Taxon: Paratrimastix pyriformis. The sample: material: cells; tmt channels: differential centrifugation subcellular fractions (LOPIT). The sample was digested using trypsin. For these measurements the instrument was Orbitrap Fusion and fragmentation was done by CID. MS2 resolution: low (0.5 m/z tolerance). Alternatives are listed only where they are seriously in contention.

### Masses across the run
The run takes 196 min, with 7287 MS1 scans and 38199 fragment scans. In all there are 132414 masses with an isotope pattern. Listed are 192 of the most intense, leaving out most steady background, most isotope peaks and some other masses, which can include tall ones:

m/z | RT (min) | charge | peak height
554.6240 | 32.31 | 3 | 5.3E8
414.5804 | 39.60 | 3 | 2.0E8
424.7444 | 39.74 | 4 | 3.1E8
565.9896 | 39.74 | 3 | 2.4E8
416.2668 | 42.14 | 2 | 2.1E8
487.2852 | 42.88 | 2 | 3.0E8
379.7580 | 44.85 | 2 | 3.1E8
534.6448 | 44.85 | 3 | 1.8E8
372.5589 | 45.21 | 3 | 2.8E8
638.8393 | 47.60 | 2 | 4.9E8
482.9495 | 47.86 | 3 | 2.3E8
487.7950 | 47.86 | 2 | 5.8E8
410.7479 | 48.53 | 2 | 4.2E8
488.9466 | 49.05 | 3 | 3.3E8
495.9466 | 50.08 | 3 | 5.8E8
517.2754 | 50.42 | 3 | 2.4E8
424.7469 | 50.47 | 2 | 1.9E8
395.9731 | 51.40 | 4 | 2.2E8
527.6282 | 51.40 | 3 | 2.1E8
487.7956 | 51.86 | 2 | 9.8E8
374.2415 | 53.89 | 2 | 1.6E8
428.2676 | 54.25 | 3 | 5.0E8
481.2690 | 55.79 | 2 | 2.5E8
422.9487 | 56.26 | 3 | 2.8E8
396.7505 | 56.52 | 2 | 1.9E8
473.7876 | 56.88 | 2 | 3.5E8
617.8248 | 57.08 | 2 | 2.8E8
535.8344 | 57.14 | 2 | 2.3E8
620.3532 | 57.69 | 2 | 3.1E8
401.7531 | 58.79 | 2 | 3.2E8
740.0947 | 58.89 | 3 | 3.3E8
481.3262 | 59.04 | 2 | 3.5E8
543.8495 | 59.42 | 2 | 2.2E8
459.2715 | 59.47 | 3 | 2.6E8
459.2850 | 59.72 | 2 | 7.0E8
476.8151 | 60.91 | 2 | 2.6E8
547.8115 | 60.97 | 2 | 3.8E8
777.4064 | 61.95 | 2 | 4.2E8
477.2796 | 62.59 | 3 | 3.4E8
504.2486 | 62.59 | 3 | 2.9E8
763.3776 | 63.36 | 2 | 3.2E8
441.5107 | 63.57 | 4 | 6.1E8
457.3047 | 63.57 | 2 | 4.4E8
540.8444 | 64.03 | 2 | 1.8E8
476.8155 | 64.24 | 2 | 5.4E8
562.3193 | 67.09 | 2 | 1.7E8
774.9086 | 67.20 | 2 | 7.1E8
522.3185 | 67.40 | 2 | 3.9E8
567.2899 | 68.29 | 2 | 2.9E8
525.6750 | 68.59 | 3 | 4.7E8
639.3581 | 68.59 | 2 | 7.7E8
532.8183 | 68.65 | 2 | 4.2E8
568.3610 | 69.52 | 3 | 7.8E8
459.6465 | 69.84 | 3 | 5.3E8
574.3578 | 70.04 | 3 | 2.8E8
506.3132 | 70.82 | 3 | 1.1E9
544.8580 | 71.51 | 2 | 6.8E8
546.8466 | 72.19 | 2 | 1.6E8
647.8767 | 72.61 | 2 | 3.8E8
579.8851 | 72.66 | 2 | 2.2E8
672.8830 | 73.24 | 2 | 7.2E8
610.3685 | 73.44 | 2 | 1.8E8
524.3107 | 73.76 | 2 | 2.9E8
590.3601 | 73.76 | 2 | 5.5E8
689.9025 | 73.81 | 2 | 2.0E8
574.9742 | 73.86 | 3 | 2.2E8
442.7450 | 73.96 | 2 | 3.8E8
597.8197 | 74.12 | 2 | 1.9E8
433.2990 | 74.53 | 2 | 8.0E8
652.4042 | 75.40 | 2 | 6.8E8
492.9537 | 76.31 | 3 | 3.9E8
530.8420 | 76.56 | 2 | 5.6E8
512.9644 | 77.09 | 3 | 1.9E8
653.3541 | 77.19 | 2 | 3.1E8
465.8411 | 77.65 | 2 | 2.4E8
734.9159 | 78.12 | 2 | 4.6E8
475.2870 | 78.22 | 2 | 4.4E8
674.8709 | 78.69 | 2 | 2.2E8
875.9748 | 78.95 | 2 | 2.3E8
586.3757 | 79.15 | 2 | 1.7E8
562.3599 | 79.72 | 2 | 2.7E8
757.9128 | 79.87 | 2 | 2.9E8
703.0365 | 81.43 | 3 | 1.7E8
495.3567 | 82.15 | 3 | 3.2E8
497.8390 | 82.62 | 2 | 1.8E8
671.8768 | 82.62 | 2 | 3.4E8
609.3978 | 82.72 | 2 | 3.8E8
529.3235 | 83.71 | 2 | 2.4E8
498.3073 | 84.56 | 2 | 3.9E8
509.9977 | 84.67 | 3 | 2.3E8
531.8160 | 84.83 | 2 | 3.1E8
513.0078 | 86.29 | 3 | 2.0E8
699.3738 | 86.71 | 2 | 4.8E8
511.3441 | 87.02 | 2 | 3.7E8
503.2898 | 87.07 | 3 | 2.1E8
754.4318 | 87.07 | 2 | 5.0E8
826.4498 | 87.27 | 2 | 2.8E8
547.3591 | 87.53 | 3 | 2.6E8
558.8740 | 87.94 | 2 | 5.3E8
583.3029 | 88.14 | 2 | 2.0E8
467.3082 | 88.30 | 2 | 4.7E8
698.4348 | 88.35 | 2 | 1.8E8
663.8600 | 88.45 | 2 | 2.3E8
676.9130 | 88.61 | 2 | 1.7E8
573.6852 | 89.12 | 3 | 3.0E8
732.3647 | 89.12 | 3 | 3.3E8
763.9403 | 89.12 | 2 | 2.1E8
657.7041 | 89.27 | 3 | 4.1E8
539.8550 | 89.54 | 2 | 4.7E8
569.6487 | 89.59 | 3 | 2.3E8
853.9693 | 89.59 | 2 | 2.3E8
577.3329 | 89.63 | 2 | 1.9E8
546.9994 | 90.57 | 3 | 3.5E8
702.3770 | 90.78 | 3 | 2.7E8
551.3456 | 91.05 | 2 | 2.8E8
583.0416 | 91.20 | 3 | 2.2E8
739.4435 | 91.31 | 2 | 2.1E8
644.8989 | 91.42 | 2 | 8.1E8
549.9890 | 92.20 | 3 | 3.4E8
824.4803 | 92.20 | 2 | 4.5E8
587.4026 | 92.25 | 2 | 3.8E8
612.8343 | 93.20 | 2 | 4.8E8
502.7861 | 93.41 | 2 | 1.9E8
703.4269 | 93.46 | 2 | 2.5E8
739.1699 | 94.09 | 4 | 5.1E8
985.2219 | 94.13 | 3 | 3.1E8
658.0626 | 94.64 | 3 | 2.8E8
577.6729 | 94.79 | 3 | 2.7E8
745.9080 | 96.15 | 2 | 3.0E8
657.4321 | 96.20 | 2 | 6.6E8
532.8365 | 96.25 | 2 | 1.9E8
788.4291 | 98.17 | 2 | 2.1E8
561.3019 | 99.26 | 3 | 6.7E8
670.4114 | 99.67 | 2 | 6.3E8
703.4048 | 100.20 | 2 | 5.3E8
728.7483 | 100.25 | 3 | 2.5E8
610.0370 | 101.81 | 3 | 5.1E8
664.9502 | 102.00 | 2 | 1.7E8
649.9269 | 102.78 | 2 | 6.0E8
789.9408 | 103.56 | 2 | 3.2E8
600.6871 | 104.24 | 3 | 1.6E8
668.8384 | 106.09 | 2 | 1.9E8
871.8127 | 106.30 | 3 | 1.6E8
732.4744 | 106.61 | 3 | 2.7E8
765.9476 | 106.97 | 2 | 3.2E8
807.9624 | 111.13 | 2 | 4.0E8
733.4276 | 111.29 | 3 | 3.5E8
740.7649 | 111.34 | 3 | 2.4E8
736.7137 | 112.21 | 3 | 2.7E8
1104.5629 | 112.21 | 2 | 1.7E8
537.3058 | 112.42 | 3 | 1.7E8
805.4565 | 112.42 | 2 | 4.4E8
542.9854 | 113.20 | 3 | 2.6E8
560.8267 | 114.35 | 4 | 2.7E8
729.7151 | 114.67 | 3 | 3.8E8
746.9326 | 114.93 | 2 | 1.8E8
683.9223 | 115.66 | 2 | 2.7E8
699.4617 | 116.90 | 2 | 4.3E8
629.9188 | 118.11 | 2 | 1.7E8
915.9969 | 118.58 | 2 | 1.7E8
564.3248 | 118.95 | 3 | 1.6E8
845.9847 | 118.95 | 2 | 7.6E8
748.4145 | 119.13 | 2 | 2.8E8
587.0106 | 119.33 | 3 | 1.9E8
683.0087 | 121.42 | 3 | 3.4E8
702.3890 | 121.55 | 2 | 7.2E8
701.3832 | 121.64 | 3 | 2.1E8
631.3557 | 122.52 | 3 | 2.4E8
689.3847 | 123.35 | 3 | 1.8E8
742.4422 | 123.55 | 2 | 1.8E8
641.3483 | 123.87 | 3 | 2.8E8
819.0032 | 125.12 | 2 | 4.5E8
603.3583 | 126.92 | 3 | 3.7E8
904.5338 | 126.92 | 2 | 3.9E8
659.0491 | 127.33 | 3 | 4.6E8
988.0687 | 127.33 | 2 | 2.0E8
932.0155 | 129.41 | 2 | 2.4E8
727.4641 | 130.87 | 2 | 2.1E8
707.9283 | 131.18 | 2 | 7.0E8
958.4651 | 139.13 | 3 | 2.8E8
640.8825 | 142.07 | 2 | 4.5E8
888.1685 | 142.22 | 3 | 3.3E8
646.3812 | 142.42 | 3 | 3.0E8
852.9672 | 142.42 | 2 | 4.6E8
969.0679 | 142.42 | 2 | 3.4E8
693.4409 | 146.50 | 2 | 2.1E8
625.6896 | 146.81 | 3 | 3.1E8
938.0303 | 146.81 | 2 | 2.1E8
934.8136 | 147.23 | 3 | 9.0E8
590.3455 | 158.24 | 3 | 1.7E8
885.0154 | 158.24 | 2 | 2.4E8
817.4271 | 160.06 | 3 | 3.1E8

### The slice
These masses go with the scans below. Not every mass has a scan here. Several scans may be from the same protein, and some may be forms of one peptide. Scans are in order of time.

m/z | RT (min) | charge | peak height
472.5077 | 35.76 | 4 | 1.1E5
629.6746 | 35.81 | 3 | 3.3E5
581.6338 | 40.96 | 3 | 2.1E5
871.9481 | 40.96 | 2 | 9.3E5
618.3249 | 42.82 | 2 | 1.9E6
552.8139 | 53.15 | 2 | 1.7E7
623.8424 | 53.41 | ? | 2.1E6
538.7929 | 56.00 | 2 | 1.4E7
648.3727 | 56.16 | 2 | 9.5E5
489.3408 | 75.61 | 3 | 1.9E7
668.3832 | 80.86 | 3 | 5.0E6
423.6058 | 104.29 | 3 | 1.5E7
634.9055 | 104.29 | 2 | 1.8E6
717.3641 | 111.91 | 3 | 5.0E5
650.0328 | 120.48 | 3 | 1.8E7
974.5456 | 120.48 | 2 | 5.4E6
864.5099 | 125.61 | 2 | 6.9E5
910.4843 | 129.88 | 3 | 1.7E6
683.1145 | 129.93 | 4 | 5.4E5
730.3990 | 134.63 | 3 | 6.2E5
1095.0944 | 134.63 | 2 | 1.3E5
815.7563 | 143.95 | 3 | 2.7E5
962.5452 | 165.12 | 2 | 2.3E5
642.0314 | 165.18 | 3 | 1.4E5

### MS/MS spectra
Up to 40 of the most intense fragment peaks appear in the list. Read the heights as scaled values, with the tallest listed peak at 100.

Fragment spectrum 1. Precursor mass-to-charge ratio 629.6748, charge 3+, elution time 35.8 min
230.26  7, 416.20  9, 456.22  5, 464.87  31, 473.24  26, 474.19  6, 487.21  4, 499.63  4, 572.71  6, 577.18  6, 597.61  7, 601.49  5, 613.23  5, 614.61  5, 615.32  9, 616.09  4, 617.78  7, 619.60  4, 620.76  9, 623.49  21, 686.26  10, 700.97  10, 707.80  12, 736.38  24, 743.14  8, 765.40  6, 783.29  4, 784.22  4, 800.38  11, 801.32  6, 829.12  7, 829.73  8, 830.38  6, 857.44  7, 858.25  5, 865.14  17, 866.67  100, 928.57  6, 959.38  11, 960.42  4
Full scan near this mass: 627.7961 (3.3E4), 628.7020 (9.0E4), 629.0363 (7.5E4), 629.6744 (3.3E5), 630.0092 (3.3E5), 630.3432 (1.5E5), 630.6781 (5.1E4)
Possible peptides: {"(tmt)-GEAGAAGSEGAGGGRPK(tmt)": "99%"}
Protein: CHY zinc finger protein (PAPYR_2105, A0ABQ8UQS5)
Identified fragments: {"y8(2+)": 464.87, "y2": 473.24, "y15(2+)": 736.38, "precursor-H2O(3+)": 623.49, "b15(2+)": 707.80, "y6": 800.38, "b9": 959.38, "y14(2+)": 700.97, "y4 or b6": 686.26, "b5": 615.32, "b2": 416.20, "b14-H2O(2+)": 620.76, "b7 or y5": 743.14, "y2 M+1": 474.19, "y6 M+1": 801.32, "b8": 830.38, "y8": 928.57, "b9 M+1": 960.42, "y6-NH3": 783.29, "b3": 487.21, "b10-H2O(2+)": 499.63}

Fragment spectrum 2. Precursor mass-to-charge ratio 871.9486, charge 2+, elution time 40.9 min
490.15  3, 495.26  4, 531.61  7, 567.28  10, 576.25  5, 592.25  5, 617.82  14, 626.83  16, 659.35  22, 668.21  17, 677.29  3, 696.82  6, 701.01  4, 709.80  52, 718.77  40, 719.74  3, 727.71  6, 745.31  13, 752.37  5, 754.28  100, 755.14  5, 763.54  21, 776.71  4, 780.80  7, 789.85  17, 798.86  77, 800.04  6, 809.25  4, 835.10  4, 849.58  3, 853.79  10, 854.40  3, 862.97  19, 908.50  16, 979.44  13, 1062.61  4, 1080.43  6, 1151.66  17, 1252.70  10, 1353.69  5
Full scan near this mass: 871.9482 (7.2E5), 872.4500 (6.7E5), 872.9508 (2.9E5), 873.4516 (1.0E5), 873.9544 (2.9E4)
Possible peptides: {"(tmt)-QHQEGVATATTTAAQ": "99%"}
Protein: Nudix hydrolase domain-containing protein (PAPYR_3430, A0ABQ8USA1)
Identified fragments: {"b14(2+)": 798.86, "b13(2+)": 763.54, "precursor-H2O(2+)": 862.97, "b9": 1151.66, "b10(2+)": 626.83, "b6": 908.50, "b10-H2O(2+)": 617.82, "b7": 979.44, "b9-H2O(2+)": 567.28, "b10": 1252.70, "b8": 1080.43, "b4": 752.37, "y6": 592.25, "b11": 1353.69, "b8-H2O": 1062.61, "b2": 495.26}

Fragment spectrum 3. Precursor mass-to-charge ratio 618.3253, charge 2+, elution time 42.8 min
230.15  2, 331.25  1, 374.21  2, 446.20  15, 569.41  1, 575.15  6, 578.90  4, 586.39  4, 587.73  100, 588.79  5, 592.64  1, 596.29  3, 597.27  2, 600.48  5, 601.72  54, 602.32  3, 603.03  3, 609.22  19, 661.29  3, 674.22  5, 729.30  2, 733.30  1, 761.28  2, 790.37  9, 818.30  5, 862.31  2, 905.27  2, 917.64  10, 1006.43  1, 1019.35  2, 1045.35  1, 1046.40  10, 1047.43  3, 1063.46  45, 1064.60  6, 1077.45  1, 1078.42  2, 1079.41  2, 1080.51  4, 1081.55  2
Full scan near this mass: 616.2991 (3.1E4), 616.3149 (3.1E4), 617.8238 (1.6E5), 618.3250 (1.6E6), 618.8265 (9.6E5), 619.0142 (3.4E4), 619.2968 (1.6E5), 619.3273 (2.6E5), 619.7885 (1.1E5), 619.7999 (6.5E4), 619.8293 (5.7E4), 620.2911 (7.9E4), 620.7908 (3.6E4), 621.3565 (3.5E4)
Possible peptides: none found

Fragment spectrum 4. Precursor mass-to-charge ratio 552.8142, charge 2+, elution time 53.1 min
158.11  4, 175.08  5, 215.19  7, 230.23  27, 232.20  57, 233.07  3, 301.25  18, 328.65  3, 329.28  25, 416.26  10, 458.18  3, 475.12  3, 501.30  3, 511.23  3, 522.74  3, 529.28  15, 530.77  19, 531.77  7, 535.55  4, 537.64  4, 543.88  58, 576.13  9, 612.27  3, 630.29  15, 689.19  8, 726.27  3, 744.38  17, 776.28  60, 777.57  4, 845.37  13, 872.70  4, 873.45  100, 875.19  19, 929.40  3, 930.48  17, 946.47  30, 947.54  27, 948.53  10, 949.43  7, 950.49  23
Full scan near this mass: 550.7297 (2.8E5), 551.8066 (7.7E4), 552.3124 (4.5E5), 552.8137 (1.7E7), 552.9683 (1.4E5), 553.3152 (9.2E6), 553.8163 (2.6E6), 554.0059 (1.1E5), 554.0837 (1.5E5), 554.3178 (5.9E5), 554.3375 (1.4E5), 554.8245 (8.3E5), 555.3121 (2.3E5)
Possible peptides: {"(tmt)-VSLTNEGR": "99%"}
Protein: Endoplasmic reticulum-Golgi intermediate compartment protein 3 (PAPYR_286, A0ABQ8UZP4)
Identified fragments: {"b6": 873.45, "y7": 776.28, "precursor-H2O(2+)": 543.88, "y2": 232.20, "b1": 329.28, "a1": 301.25, "b7": 930.48, "b5": 744.38, "b4": 630.29, "b3": 529.28, "b2": 416.26, "y5": 576.13, "y6": 689.19, "y2-NH3": 215.19, "y1": 175.08, "y1-NH3": 158.11, "b3-H2O": 511.23, "b4-H2O": 612.27, "b5-H2O": 726.27, "y4-NH3": 458.18, "a3": 501.30, "y4": 475.12}

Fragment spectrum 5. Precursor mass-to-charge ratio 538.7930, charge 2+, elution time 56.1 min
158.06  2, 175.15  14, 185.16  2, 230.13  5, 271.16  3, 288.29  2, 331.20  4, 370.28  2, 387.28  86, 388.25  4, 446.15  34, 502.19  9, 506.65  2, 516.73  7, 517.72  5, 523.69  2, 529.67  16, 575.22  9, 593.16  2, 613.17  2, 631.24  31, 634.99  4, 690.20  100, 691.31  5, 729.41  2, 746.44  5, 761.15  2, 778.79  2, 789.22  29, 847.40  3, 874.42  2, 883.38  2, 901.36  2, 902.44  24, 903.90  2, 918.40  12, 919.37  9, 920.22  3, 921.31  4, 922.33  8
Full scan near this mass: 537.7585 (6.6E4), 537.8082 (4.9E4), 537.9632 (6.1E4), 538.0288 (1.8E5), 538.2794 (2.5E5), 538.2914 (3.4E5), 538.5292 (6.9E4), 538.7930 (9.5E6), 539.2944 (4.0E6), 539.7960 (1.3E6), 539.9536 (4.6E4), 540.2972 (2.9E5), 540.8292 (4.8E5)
Possible peptides: {"(tmt)-TDEDVLR": "99%"}
Protein: Endoplasmic reticulum-Golgi intermediate compartment protein 3 (PAPYR_286, A0ABQ8UZP4)
Identified fragments: {"b4": 690.20, "y3": 387.28, "b2": 446.15, "y5": 631.24, "b5": 789.22, "b6": 902.44, "precursor-H2O(2+)": 529.67, "y1": 175.15, "b3": 575.22, "y4": 502.19, "y6": 746.44, "b4 M+1": 691.31, "b1": 331.20, "y3 M+1": 388.25, "y2-NH3": 271.16, "a6": 874.42}

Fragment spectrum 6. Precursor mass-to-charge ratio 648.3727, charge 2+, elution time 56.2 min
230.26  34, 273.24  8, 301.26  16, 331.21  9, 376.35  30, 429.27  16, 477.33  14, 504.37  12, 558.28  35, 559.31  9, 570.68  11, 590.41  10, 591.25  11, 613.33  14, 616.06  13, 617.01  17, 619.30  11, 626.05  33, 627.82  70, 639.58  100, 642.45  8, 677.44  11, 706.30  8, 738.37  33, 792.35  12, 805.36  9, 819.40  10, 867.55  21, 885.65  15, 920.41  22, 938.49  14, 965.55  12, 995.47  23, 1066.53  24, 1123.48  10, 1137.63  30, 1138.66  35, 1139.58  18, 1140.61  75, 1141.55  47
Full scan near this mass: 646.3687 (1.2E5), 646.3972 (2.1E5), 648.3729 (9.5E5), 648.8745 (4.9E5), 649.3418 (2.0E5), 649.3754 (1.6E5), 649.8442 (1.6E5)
Possible peptides: {"(tmt)-TC(cam)GASLTK(tmt)": "99%"}
Protein: CHY zinc finger protein (PAPYR_2105, A0ABQ8UQS5)
Identified fragments: {"precursor-H2O(2+)": 639.58, "y1": 376.35, "b7": 920.41, "y2": 477.33, "y7": 965.55, "y4": 677.44, "b4": 619.30, "y3": 590.41, "b6": 819.40, "y6": 805.36, "b1": 331.21, "b5": 706.30}

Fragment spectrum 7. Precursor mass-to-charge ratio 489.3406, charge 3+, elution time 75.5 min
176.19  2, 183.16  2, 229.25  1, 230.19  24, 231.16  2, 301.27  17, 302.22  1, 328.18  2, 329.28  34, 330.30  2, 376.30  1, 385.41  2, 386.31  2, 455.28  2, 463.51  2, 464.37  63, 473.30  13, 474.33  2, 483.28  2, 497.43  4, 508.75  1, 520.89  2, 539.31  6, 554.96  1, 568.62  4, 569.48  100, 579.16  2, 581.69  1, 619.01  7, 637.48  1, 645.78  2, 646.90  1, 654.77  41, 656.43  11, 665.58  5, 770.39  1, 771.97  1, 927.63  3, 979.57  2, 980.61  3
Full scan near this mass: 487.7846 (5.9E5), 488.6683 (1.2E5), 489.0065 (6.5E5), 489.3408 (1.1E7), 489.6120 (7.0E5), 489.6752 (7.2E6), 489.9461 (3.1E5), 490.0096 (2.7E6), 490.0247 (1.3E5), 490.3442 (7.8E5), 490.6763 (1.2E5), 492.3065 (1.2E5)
Possible peptides: {"(tmt)-VPIPK(tmt)PK(tmt)": "99%"}
Protein: Phosphate transport (Pho88) (PAPYR_6859, A0ABQ8UEA4)
Identified fragments: {"y6(2+)": 569.48, "y4(2+)": 464.37, "b1": 329.28, "a1": 301.27, "y2": 473.30, "b3": 539.31, "b5(2+)": 497.43, "y4": 927.63, "y5(2+)": 520.89, "y2 M+1": 474.33}

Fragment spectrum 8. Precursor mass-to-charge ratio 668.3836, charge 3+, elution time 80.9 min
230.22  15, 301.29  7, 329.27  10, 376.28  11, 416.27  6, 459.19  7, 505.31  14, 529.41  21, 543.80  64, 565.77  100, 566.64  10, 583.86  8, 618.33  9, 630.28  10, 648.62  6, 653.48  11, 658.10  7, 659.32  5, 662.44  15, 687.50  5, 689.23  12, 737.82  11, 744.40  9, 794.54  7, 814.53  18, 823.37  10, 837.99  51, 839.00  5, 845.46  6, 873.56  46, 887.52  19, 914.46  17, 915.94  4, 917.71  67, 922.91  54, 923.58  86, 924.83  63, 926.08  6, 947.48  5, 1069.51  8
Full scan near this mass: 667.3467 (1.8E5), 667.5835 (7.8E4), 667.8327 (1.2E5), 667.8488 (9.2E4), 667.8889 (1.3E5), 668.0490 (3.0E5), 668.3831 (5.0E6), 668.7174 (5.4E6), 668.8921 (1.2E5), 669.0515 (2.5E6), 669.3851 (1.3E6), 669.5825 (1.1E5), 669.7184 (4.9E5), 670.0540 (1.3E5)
Relative to scan 4, the neutral mass is about 898.52 Da heavier. The peaks in common include scan 4's b1, b2, b3, b5 and b6.
Possible peptides: {"(tmt)-VSLTNEGRPMAIEK(tmt)": "99%"}
Protein: Endoplasmic reticulum-Golgi intermediate compartment protein 3 (PAPYR_286, A0ABQ8UZP4)
Identified fragments: {"y8(2+)": 565.77, "y6": 917.71, "b8(2+)": 543.80, "y13(2+)": 837.99, "b6": 873.56, "b3": 529.41, "b13(2+)": 814.53, "precursor-H2O(3+)": 662.44, "y2": 505.31, "y4": 689.23, "y1": 376.28, "y11(2+)": 737.82, "b1": 329.27, "b4 or y9(2+)": 630.28, "y3": 618.33, "b5": 744.40, "b8-NH3": 1069.51, "b10(2+)": 658.10, "y12(2+)": 794.54, "a1": 301.29, "y6(2+)": 459.19, "a6": 845.46, "b2": 416.27, "y10(2+)": 687.50}

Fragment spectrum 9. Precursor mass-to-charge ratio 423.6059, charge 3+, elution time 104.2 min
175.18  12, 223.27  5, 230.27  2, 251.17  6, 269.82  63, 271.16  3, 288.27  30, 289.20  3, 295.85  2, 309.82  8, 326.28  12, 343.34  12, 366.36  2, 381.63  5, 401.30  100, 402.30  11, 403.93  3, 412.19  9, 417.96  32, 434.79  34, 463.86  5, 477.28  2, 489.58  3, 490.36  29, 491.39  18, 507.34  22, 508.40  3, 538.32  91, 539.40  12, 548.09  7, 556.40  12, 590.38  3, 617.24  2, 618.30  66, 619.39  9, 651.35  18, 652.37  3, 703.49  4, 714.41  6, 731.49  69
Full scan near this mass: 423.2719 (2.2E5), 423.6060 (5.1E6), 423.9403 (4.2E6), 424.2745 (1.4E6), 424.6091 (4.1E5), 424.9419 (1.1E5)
Possible peptides: {"(tmt)-LFQLHILR": "99%"}
Protein: Phosphate transport (Pho88) (PAPYR_6859, A0ABQ8UEA4)
Identified fragments: {"y3": 401.30, "y4": 538.32, "b4": 731.49, "b3": 618.30, "y4(2+)": 269.82, "b5(2+)": 434.79, "precursor-H2O(3+)": 417.96, "y2": 288.27, "b2": 490.36, "y5": 651.35, "y5(2+)": 326.28, "b1": 343.34, "y1": 175.18, "y4 M+1": 539.40, "y3 M+1": 402.30, "b3 M+1": 619.39, "b7(2+)": 548.09, "b4-NH3": 714.41, "y7(2+)": 463.86, "y5 M+1": 652.37, "y2-NH3": 271.16, "a3": 590.38, "b4(2+)": 366.36}

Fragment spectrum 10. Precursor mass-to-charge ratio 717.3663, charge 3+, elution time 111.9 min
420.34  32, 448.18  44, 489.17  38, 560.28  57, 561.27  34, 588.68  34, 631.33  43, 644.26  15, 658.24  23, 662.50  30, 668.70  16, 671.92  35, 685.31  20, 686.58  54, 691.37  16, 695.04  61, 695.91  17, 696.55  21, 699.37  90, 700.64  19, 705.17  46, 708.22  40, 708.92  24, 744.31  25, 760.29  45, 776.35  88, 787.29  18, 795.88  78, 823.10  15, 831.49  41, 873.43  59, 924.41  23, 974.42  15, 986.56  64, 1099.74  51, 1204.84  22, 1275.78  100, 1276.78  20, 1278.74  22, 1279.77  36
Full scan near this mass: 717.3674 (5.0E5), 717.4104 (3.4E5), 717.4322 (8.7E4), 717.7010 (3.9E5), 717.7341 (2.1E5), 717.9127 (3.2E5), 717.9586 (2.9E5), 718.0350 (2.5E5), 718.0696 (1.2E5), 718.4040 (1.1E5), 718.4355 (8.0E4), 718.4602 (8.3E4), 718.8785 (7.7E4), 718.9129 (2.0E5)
Possible peptides: {"(tmt)-SSLSSGQNWTEIAAWQR": "90%"}
Protein: Zinc finger MYND domain protein (PAPYR_1671, A0ABQ8US60)
Identified fragments: {"b13(2+)": 795.88, "b11-H2O(2+)": 695.04, "y7": 873.43, "y4": 560.28, "b12(2+)": 760.29, "y5": 631.33, "b14(2+)": 831.49, "y3": 489.17, "b9(2+)": 588.68, "y6": 744.31, "b15(2+)": 924.41, "b5": 691.37, "y8": 974.42}

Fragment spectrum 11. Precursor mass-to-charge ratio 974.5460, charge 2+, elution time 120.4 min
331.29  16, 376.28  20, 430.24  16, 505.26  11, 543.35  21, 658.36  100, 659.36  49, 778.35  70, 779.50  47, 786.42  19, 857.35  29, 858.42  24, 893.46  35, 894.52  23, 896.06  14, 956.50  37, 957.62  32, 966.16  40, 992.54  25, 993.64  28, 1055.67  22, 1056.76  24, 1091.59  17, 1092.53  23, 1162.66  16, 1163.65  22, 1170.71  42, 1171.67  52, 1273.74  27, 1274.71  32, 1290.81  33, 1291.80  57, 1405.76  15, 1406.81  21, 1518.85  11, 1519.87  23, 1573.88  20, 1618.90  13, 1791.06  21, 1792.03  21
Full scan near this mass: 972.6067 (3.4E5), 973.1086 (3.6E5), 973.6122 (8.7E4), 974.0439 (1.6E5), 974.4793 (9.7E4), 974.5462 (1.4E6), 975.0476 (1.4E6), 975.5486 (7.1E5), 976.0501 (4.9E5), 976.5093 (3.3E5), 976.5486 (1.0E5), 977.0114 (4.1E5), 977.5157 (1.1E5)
Possible peptides: {"(tmt)-TVLDQAVVDC(cam)LEK(tmt)": "99%"}
Protein: Signal peptidase complex subunit 2 (PAPYR_6265, A0ABQ8UFU5)
Identified fragments: {"b4": 658.36, "y4": 778.35, "b4 M+1": 659.36, "b9": 1170.71, "b7": 956.50, "y5": 893.46, "y9": 1290.81, "b6": 857.35, "y9-NH3": 1273.74, "y6": 992.54, "y5 M+1": 894.52, "b8": 1055.67, "b3": 543.35, "y1": 376.28, "b5": 786.42, "y7": 1091.59, "b2": 430.24, "y8": 1162.66, "b1": 331.29, "y10": 1405.76, "y2": 505.26, "y11": 1518.85}

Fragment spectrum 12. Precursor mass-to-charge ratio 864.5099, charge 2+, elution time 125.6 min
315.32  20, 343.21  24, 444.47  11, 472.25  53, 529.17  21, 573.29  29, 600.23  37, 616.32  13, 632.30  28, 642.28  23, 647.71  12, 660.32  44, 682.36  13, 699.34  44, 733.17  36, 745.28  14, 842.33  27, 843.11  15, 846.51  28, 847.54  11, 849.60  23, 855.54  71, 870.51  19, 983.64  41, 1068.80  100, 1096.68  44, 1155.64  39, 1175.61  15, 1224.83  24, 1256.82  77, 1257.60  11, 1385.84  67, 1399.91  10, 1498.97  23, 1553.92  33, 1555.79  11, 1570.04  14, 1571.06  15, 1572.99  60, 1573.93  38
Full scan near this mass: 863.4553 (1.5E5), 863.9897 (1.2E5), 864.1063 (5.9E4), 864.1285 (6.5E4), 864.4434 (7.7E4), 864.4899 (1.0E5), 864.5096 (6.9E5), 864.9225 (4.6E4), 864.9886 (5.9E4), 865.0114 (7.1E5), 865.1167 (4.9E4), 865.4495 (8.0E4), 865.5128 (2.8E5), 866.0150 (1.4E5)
Possible peptides: {"(tmt)-LETSPILLQSLER": "99%"}
Protein: Phosphate transport (Pho88) (PAPYR_6859, A0ABQ8UEA4)
Identified fragments: {"y9": 1068.80, "y11": 1256.82, "precursor-H2O(2+)": 855.54, "y12": 1385.84, "b2": 472.25, "b4": 660.32, "b8": 1096.68, "b7": 983.64, "y10": 1155.64, "b12": 1553.92, "b3": 573.29, "y5": 632.30, "b1": 343.21, "b9": 1224.83, "b4-H2O": 642.28, "a1": 315.32, "b6": 870.51, "y6": 745.28}

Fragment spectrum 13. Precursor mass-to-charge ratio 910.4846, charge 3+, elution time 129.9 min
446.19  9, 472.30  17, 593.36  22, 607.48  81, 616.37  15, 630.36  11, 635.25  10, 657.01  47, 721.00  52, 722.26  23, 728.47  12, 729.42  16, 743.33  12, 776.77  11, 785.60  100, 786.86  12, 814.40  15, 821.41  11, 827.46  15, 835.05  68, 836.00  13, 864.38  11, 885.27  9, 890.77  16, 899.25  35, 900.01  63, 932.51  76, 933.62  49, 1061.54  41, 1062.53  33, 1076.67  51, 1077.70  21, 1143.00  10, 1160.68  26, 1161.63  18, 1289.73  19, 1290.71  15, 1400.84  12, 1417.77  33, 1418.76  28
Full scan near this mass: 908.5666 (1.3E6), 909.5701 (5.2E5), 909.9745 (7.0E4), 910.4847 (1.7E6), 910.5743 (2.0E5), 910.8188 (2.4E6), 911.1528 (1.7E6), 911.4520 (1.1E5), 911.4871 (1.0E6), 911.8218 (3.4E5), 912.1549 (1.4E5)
Possible peptides: {"(tmt)-TDLALAFDHVQEVEPISYPVTR": "99%"}
Protein: Glycosyl transferase family 8 protein (PAPYR_6592, A0ABQ8UEV5)
Identified fragments: {"b12(2+)": 785.60, "b9(2+)": 607.48, "y8": 932.51, "b13(2+)": 835.05, "b11(2+)": 721.00, "b8": 1076.67, "y8 M+1": 933.62, "b10(2+)": 657.01, "y9": 1061.54, "b14(2+)": 899.25, "y9 M+1": 1062.53, "y12": 1417.77, "y12 M+1": 1418.76, "y10": 1160.68, "y6": 722.26, "b8 M+1": 1077.70, "y11": 1289.73, "y10 M+1": 1161.63, "y4": 472.30, "y14(2+)": 827.46, "b6": 814.40, "y11 M+1": 1290.71, "b5": 743.33, "b4": 630.36, "y20(2+)": 1143.00, "y5": 635.25, "y15(2+)": 885.27, "b2": 446.19}

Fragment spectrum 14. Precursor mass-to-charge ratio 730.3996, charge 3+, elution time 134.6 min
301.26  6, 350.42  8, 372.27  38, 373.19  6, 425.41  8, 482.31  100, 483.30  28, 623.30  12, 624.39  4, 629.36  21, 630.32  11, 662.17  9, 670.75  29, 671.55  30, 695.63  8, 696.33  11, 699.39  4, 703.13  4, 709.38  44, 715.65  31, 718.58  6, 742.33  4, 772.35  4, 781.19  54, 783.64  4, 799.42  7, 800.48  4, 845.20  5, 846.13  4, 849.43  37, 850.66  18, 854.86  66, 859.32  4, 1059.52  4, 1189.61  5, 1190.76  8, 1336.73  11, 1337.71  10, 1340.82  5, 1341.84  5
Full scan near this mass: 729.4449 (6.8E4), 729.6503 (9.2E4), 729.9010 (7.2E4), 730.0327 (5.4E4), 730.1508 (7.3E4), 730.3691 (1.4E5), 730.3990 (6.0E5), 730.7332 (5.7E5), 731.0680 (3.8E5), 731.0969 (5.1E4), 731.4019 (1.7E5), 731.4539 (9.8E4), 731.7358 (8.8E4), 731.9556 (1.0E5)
Possible peptides: {"(tmt)-AAPPGPEPLDDTGLFPPLR": "99%"}
Protein: CHY zinc finger protein (PAPYR_2105, A0ABQ8UQS5)
Identified fragments: {"y4": 482.31, "b15(2+)": 854.86, "b14(2+)": 781.19, "b2": 372.27, "b7": 849.43, "b13-H2O(2+)": 715.65, "y12(2+)": 670.75, "y4 M+1": 483.30, "y5": 629.36, "b5": 623.30, "b12(2+)": 696.33, "y5 M+1": 630.32, "y12-H2O(2+) or y12-NH3(2+)": 662.17, "y7": 799.42, "b2 M+1": 373.19, "b1": 301.26, "y12": 1340.82, "y12 M+1": 1341.84, "b5 M+1": 624.39, "y7 M+1": 800.48, "b9": 1059.52, "y6": 742.33}

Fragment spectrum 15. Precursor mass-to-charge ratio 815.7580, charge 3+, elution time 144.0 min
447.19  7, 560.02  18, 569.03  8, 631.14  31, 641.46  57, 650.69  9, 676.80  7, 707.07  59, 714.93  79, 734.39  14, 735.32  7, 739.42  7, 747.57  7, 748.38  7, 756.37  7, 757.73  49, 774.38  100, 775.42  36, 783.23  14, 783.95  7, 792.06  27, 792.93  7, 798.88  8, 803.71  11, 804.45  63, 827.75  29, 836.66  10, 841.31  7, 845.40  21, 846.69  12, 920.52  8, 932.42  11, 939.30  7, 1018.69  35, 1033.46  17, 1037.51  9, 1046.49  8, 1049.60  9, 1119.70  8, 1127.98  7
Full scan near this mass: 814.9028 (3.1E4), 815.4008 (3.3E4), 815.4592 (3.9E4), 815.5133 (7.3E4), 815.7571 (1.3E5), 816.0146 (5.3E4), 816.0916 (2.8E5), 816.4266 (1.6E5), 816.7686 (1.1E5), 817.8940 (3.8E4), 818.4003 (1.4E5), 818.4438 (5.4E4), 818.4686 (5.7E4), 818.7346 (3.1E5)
Possible peptides: {"(tmt)-LFSPFVESYITSAPDGTTQR": "90%"}
Protein: CHY zinc finger protein (PAPYR_2105, A0ABQ8UQS5)
Identified fragments: {"y7": 774.38, "b10(2+)": 707.07, "b11(2+)": 757.73, "y7 M+1": 775.42, "b12-H2O(2+)": 792.06, "y8": 845.40, "y10": 1033.46, "y9": 932.42, "b13(2+)": 836.66, "b7": 1049.60, "b8(2+)": 569.03, "b6": 920.52, "b11-H2O(2+)": 748.38, "y7-H2O": 756.37}

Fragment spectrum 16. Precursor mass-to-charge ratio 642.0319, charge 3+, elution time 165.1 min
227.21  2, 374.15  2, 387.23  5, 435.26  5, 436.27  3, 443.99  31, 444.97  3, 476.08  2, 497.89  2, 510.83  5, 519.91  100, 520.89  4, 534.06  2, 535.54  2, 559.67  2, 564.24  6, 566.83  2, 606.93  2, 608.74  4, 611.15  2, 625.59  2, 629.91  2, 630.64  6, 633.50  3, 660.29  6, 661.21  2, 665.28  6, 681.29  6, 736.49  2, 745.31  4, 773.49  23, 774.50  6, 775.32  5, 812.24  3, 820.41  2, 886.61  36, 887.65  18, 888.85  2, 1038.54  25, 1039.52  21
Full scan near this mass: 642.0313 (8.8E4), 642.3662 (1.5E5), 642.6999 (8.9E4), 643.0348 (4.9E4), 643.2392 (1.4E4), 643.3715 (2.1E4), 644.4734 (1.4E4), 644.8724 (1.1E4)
Possible peptides: {"(tmt)-FVALLIPEFTEPYR": "99%"}
Protein: Dicer (PAPYR_3978, A0ABQ8UPE6)
Identified fragments: {"y8(2+)": 519.91, "b6": 886.61, "b6(2+)": 443.99, "y8": 1038.54, "b5": 773.49, "y8 M+1": 1039.52, "b6 M+1": 887.65, "b4": 660.29, "y5": 665.28, "y4": 564.24, "y3": 435.26, "y8-H2O(2+)": 510.83, "b11(2+)": 745.31, "y6": 812.24, "b4 M+1": 661.21, "b11-H2O(2+)": 736.49}

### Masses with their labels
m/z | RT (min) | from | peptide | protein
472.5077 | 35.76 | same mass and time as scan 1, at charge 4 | (tmt)-GEAGAAGSEGAGGGRPK(tmt) | CHY zinc finger protein (A0ABQ8UQS5)
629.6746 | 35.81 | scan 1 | (tmt)-GEAGAAGSEGAGGGRPK(tmt) | CHY zinc finger protein (A0ABQ8UQS5)
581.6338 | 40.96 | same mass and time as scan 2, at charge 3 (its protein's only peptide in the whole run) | (tmt)-QHQEGVATATTTAAQ | Nudix hydrolase domain-containing protein (A0ABQ8USA1) (rests on one peptide)
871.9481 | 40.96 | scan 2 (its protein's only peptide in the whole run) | (tmt)-QHQEGVATATTTAAQ | Nudix hydrolase domain-containing protein (A0ABQ8USA1) (rests on one peptide)
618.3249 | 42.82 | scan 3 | unknown | -
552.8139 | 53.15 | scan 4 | (tmt)-VSLTNEGR | Endoplasmic reticulum-Golgi intermediate compartment protein 3 (A0ABQ8UZP4)
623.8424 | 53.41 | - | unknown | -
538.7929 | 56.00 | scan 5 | (tmt)-TDEDVLR | Endoplasmic reticulum-Golgi intermediate compartment protein 3 (A0ABQ8UZP4)
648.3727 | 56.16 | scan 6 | (tmt)-TC(cam)GASLTK(tmt) | CHY zinc finger protein (A0ABQ8UQS5)
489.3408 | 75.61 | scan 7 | (tmt)-VPIPK(tmt)PK(tmt) | Phosphate transport (Pho88) (A0ABQ8UEA4)
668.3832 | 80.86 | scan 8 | (tmt)-VSLTNEGRPMAIEK(tmt) | Endoplasmic reticulum-Golgi intermediate compartment protein 3 (A0ABQ8UZP4)
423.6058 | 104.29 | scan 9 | (tmt)-LFQLHILR | Phosphate transport (Pho88) (A0ABQ8UEA4)
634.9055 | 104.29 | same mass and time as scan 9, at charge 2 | (tmt)-LFQLHILR | Phosphate transport (Pho88) (A0ABQ8UEA4)
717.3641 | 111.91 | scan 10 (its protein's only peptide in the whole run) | (tmt)-SSLSSGQNWTEIAAWQR | Zinc finger MYND domain protein (A0ABQ8US60) (rests on one peptide)
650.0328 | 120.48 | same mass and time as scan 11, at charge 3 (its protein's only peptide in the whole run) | (tmt)-TVLDQAVVDC(cam)LEK(tmt) | Signal peptidase complex subunit 2 (A0ABQ8UFU5) (rests on one peptide)
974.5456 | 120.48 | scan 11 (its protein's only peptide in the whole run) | (tmt)-TVLDQAVVDC(cam)LEK(tmt) | Signal peptidase complex subunit 2 (A0ABQ8UFU5) (rests on one peptide)
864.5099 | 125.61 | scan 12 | (tmt)-LETSPILLQSLER | Phosphate transport (Pho88) (A0ABQ8UEA4)
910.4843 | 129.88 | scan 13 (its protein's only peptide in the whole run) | (tmt)-TDLALAFDHVQEVEPISYPVTR | Glycosyl transferase family 8 protein (A0ABQ8UEV5) (rests on one peptide)
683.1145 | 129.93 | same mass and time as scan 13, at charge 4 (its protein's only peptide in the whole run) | (tmt)-TDLALAFDHVQEVEPISYPVTR | Glycosyl transferase family 8 protein (A0ABQ8UEV5) (rests on one peptide)
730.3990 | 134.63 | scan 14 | (tmt)-AAPPGPEPLDDTGLFPPLR | CHY zinc finger protein (A0ABQ8UQS5)
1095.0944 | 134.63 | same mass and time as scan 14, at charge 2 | (tmt)-AAPPGPEPLDDTGLFPPLR | CHY zinc finger protein (A0ABQ8UQS5)
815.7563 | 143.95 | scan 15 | (tmt)-LFSPFVESYITSAPDGTTQR | CHY zinc finger protein (A0ABQ8UQS5)
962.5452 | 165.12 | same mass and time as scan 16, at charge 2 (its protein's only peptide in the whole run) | (tmt)-FVALLIPEFTEPYR | Dicer (A0ABQ8UPE6) (rests on one peptide)
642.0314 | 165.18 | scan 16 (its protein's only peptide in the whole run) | (tmt)-FVALLIPEFTEPYR | Dicer (A0ABQ8UPE6) (rests on one peptide)

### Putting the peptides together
- Scans 1, 6, 14 and 15: 4 peptides of CHY zinc finger protein (PAPYR_2105, A0ABQ8UQS5). These scans cover residues 122-141, 576-594, 935-951 and 1007-1014 of its 1058 residues.
- Scans 4, 5 and 8: 3 peptides of Endoplasmic reticulum-Golgi intermediate compartment protein 3 (PAPYR_286, A0ABQ8UZP4). These scans cover residues 29-35 and 120-133 of its 407 residues.
- Scans 7, 9 and 12: 3 peptides of Phosphate transport (Pho88) (PAPYR_6859, A0ABQ8UEA4). These scans cover residues 384-396, 891-897 and 961-968 of its 1016 residues.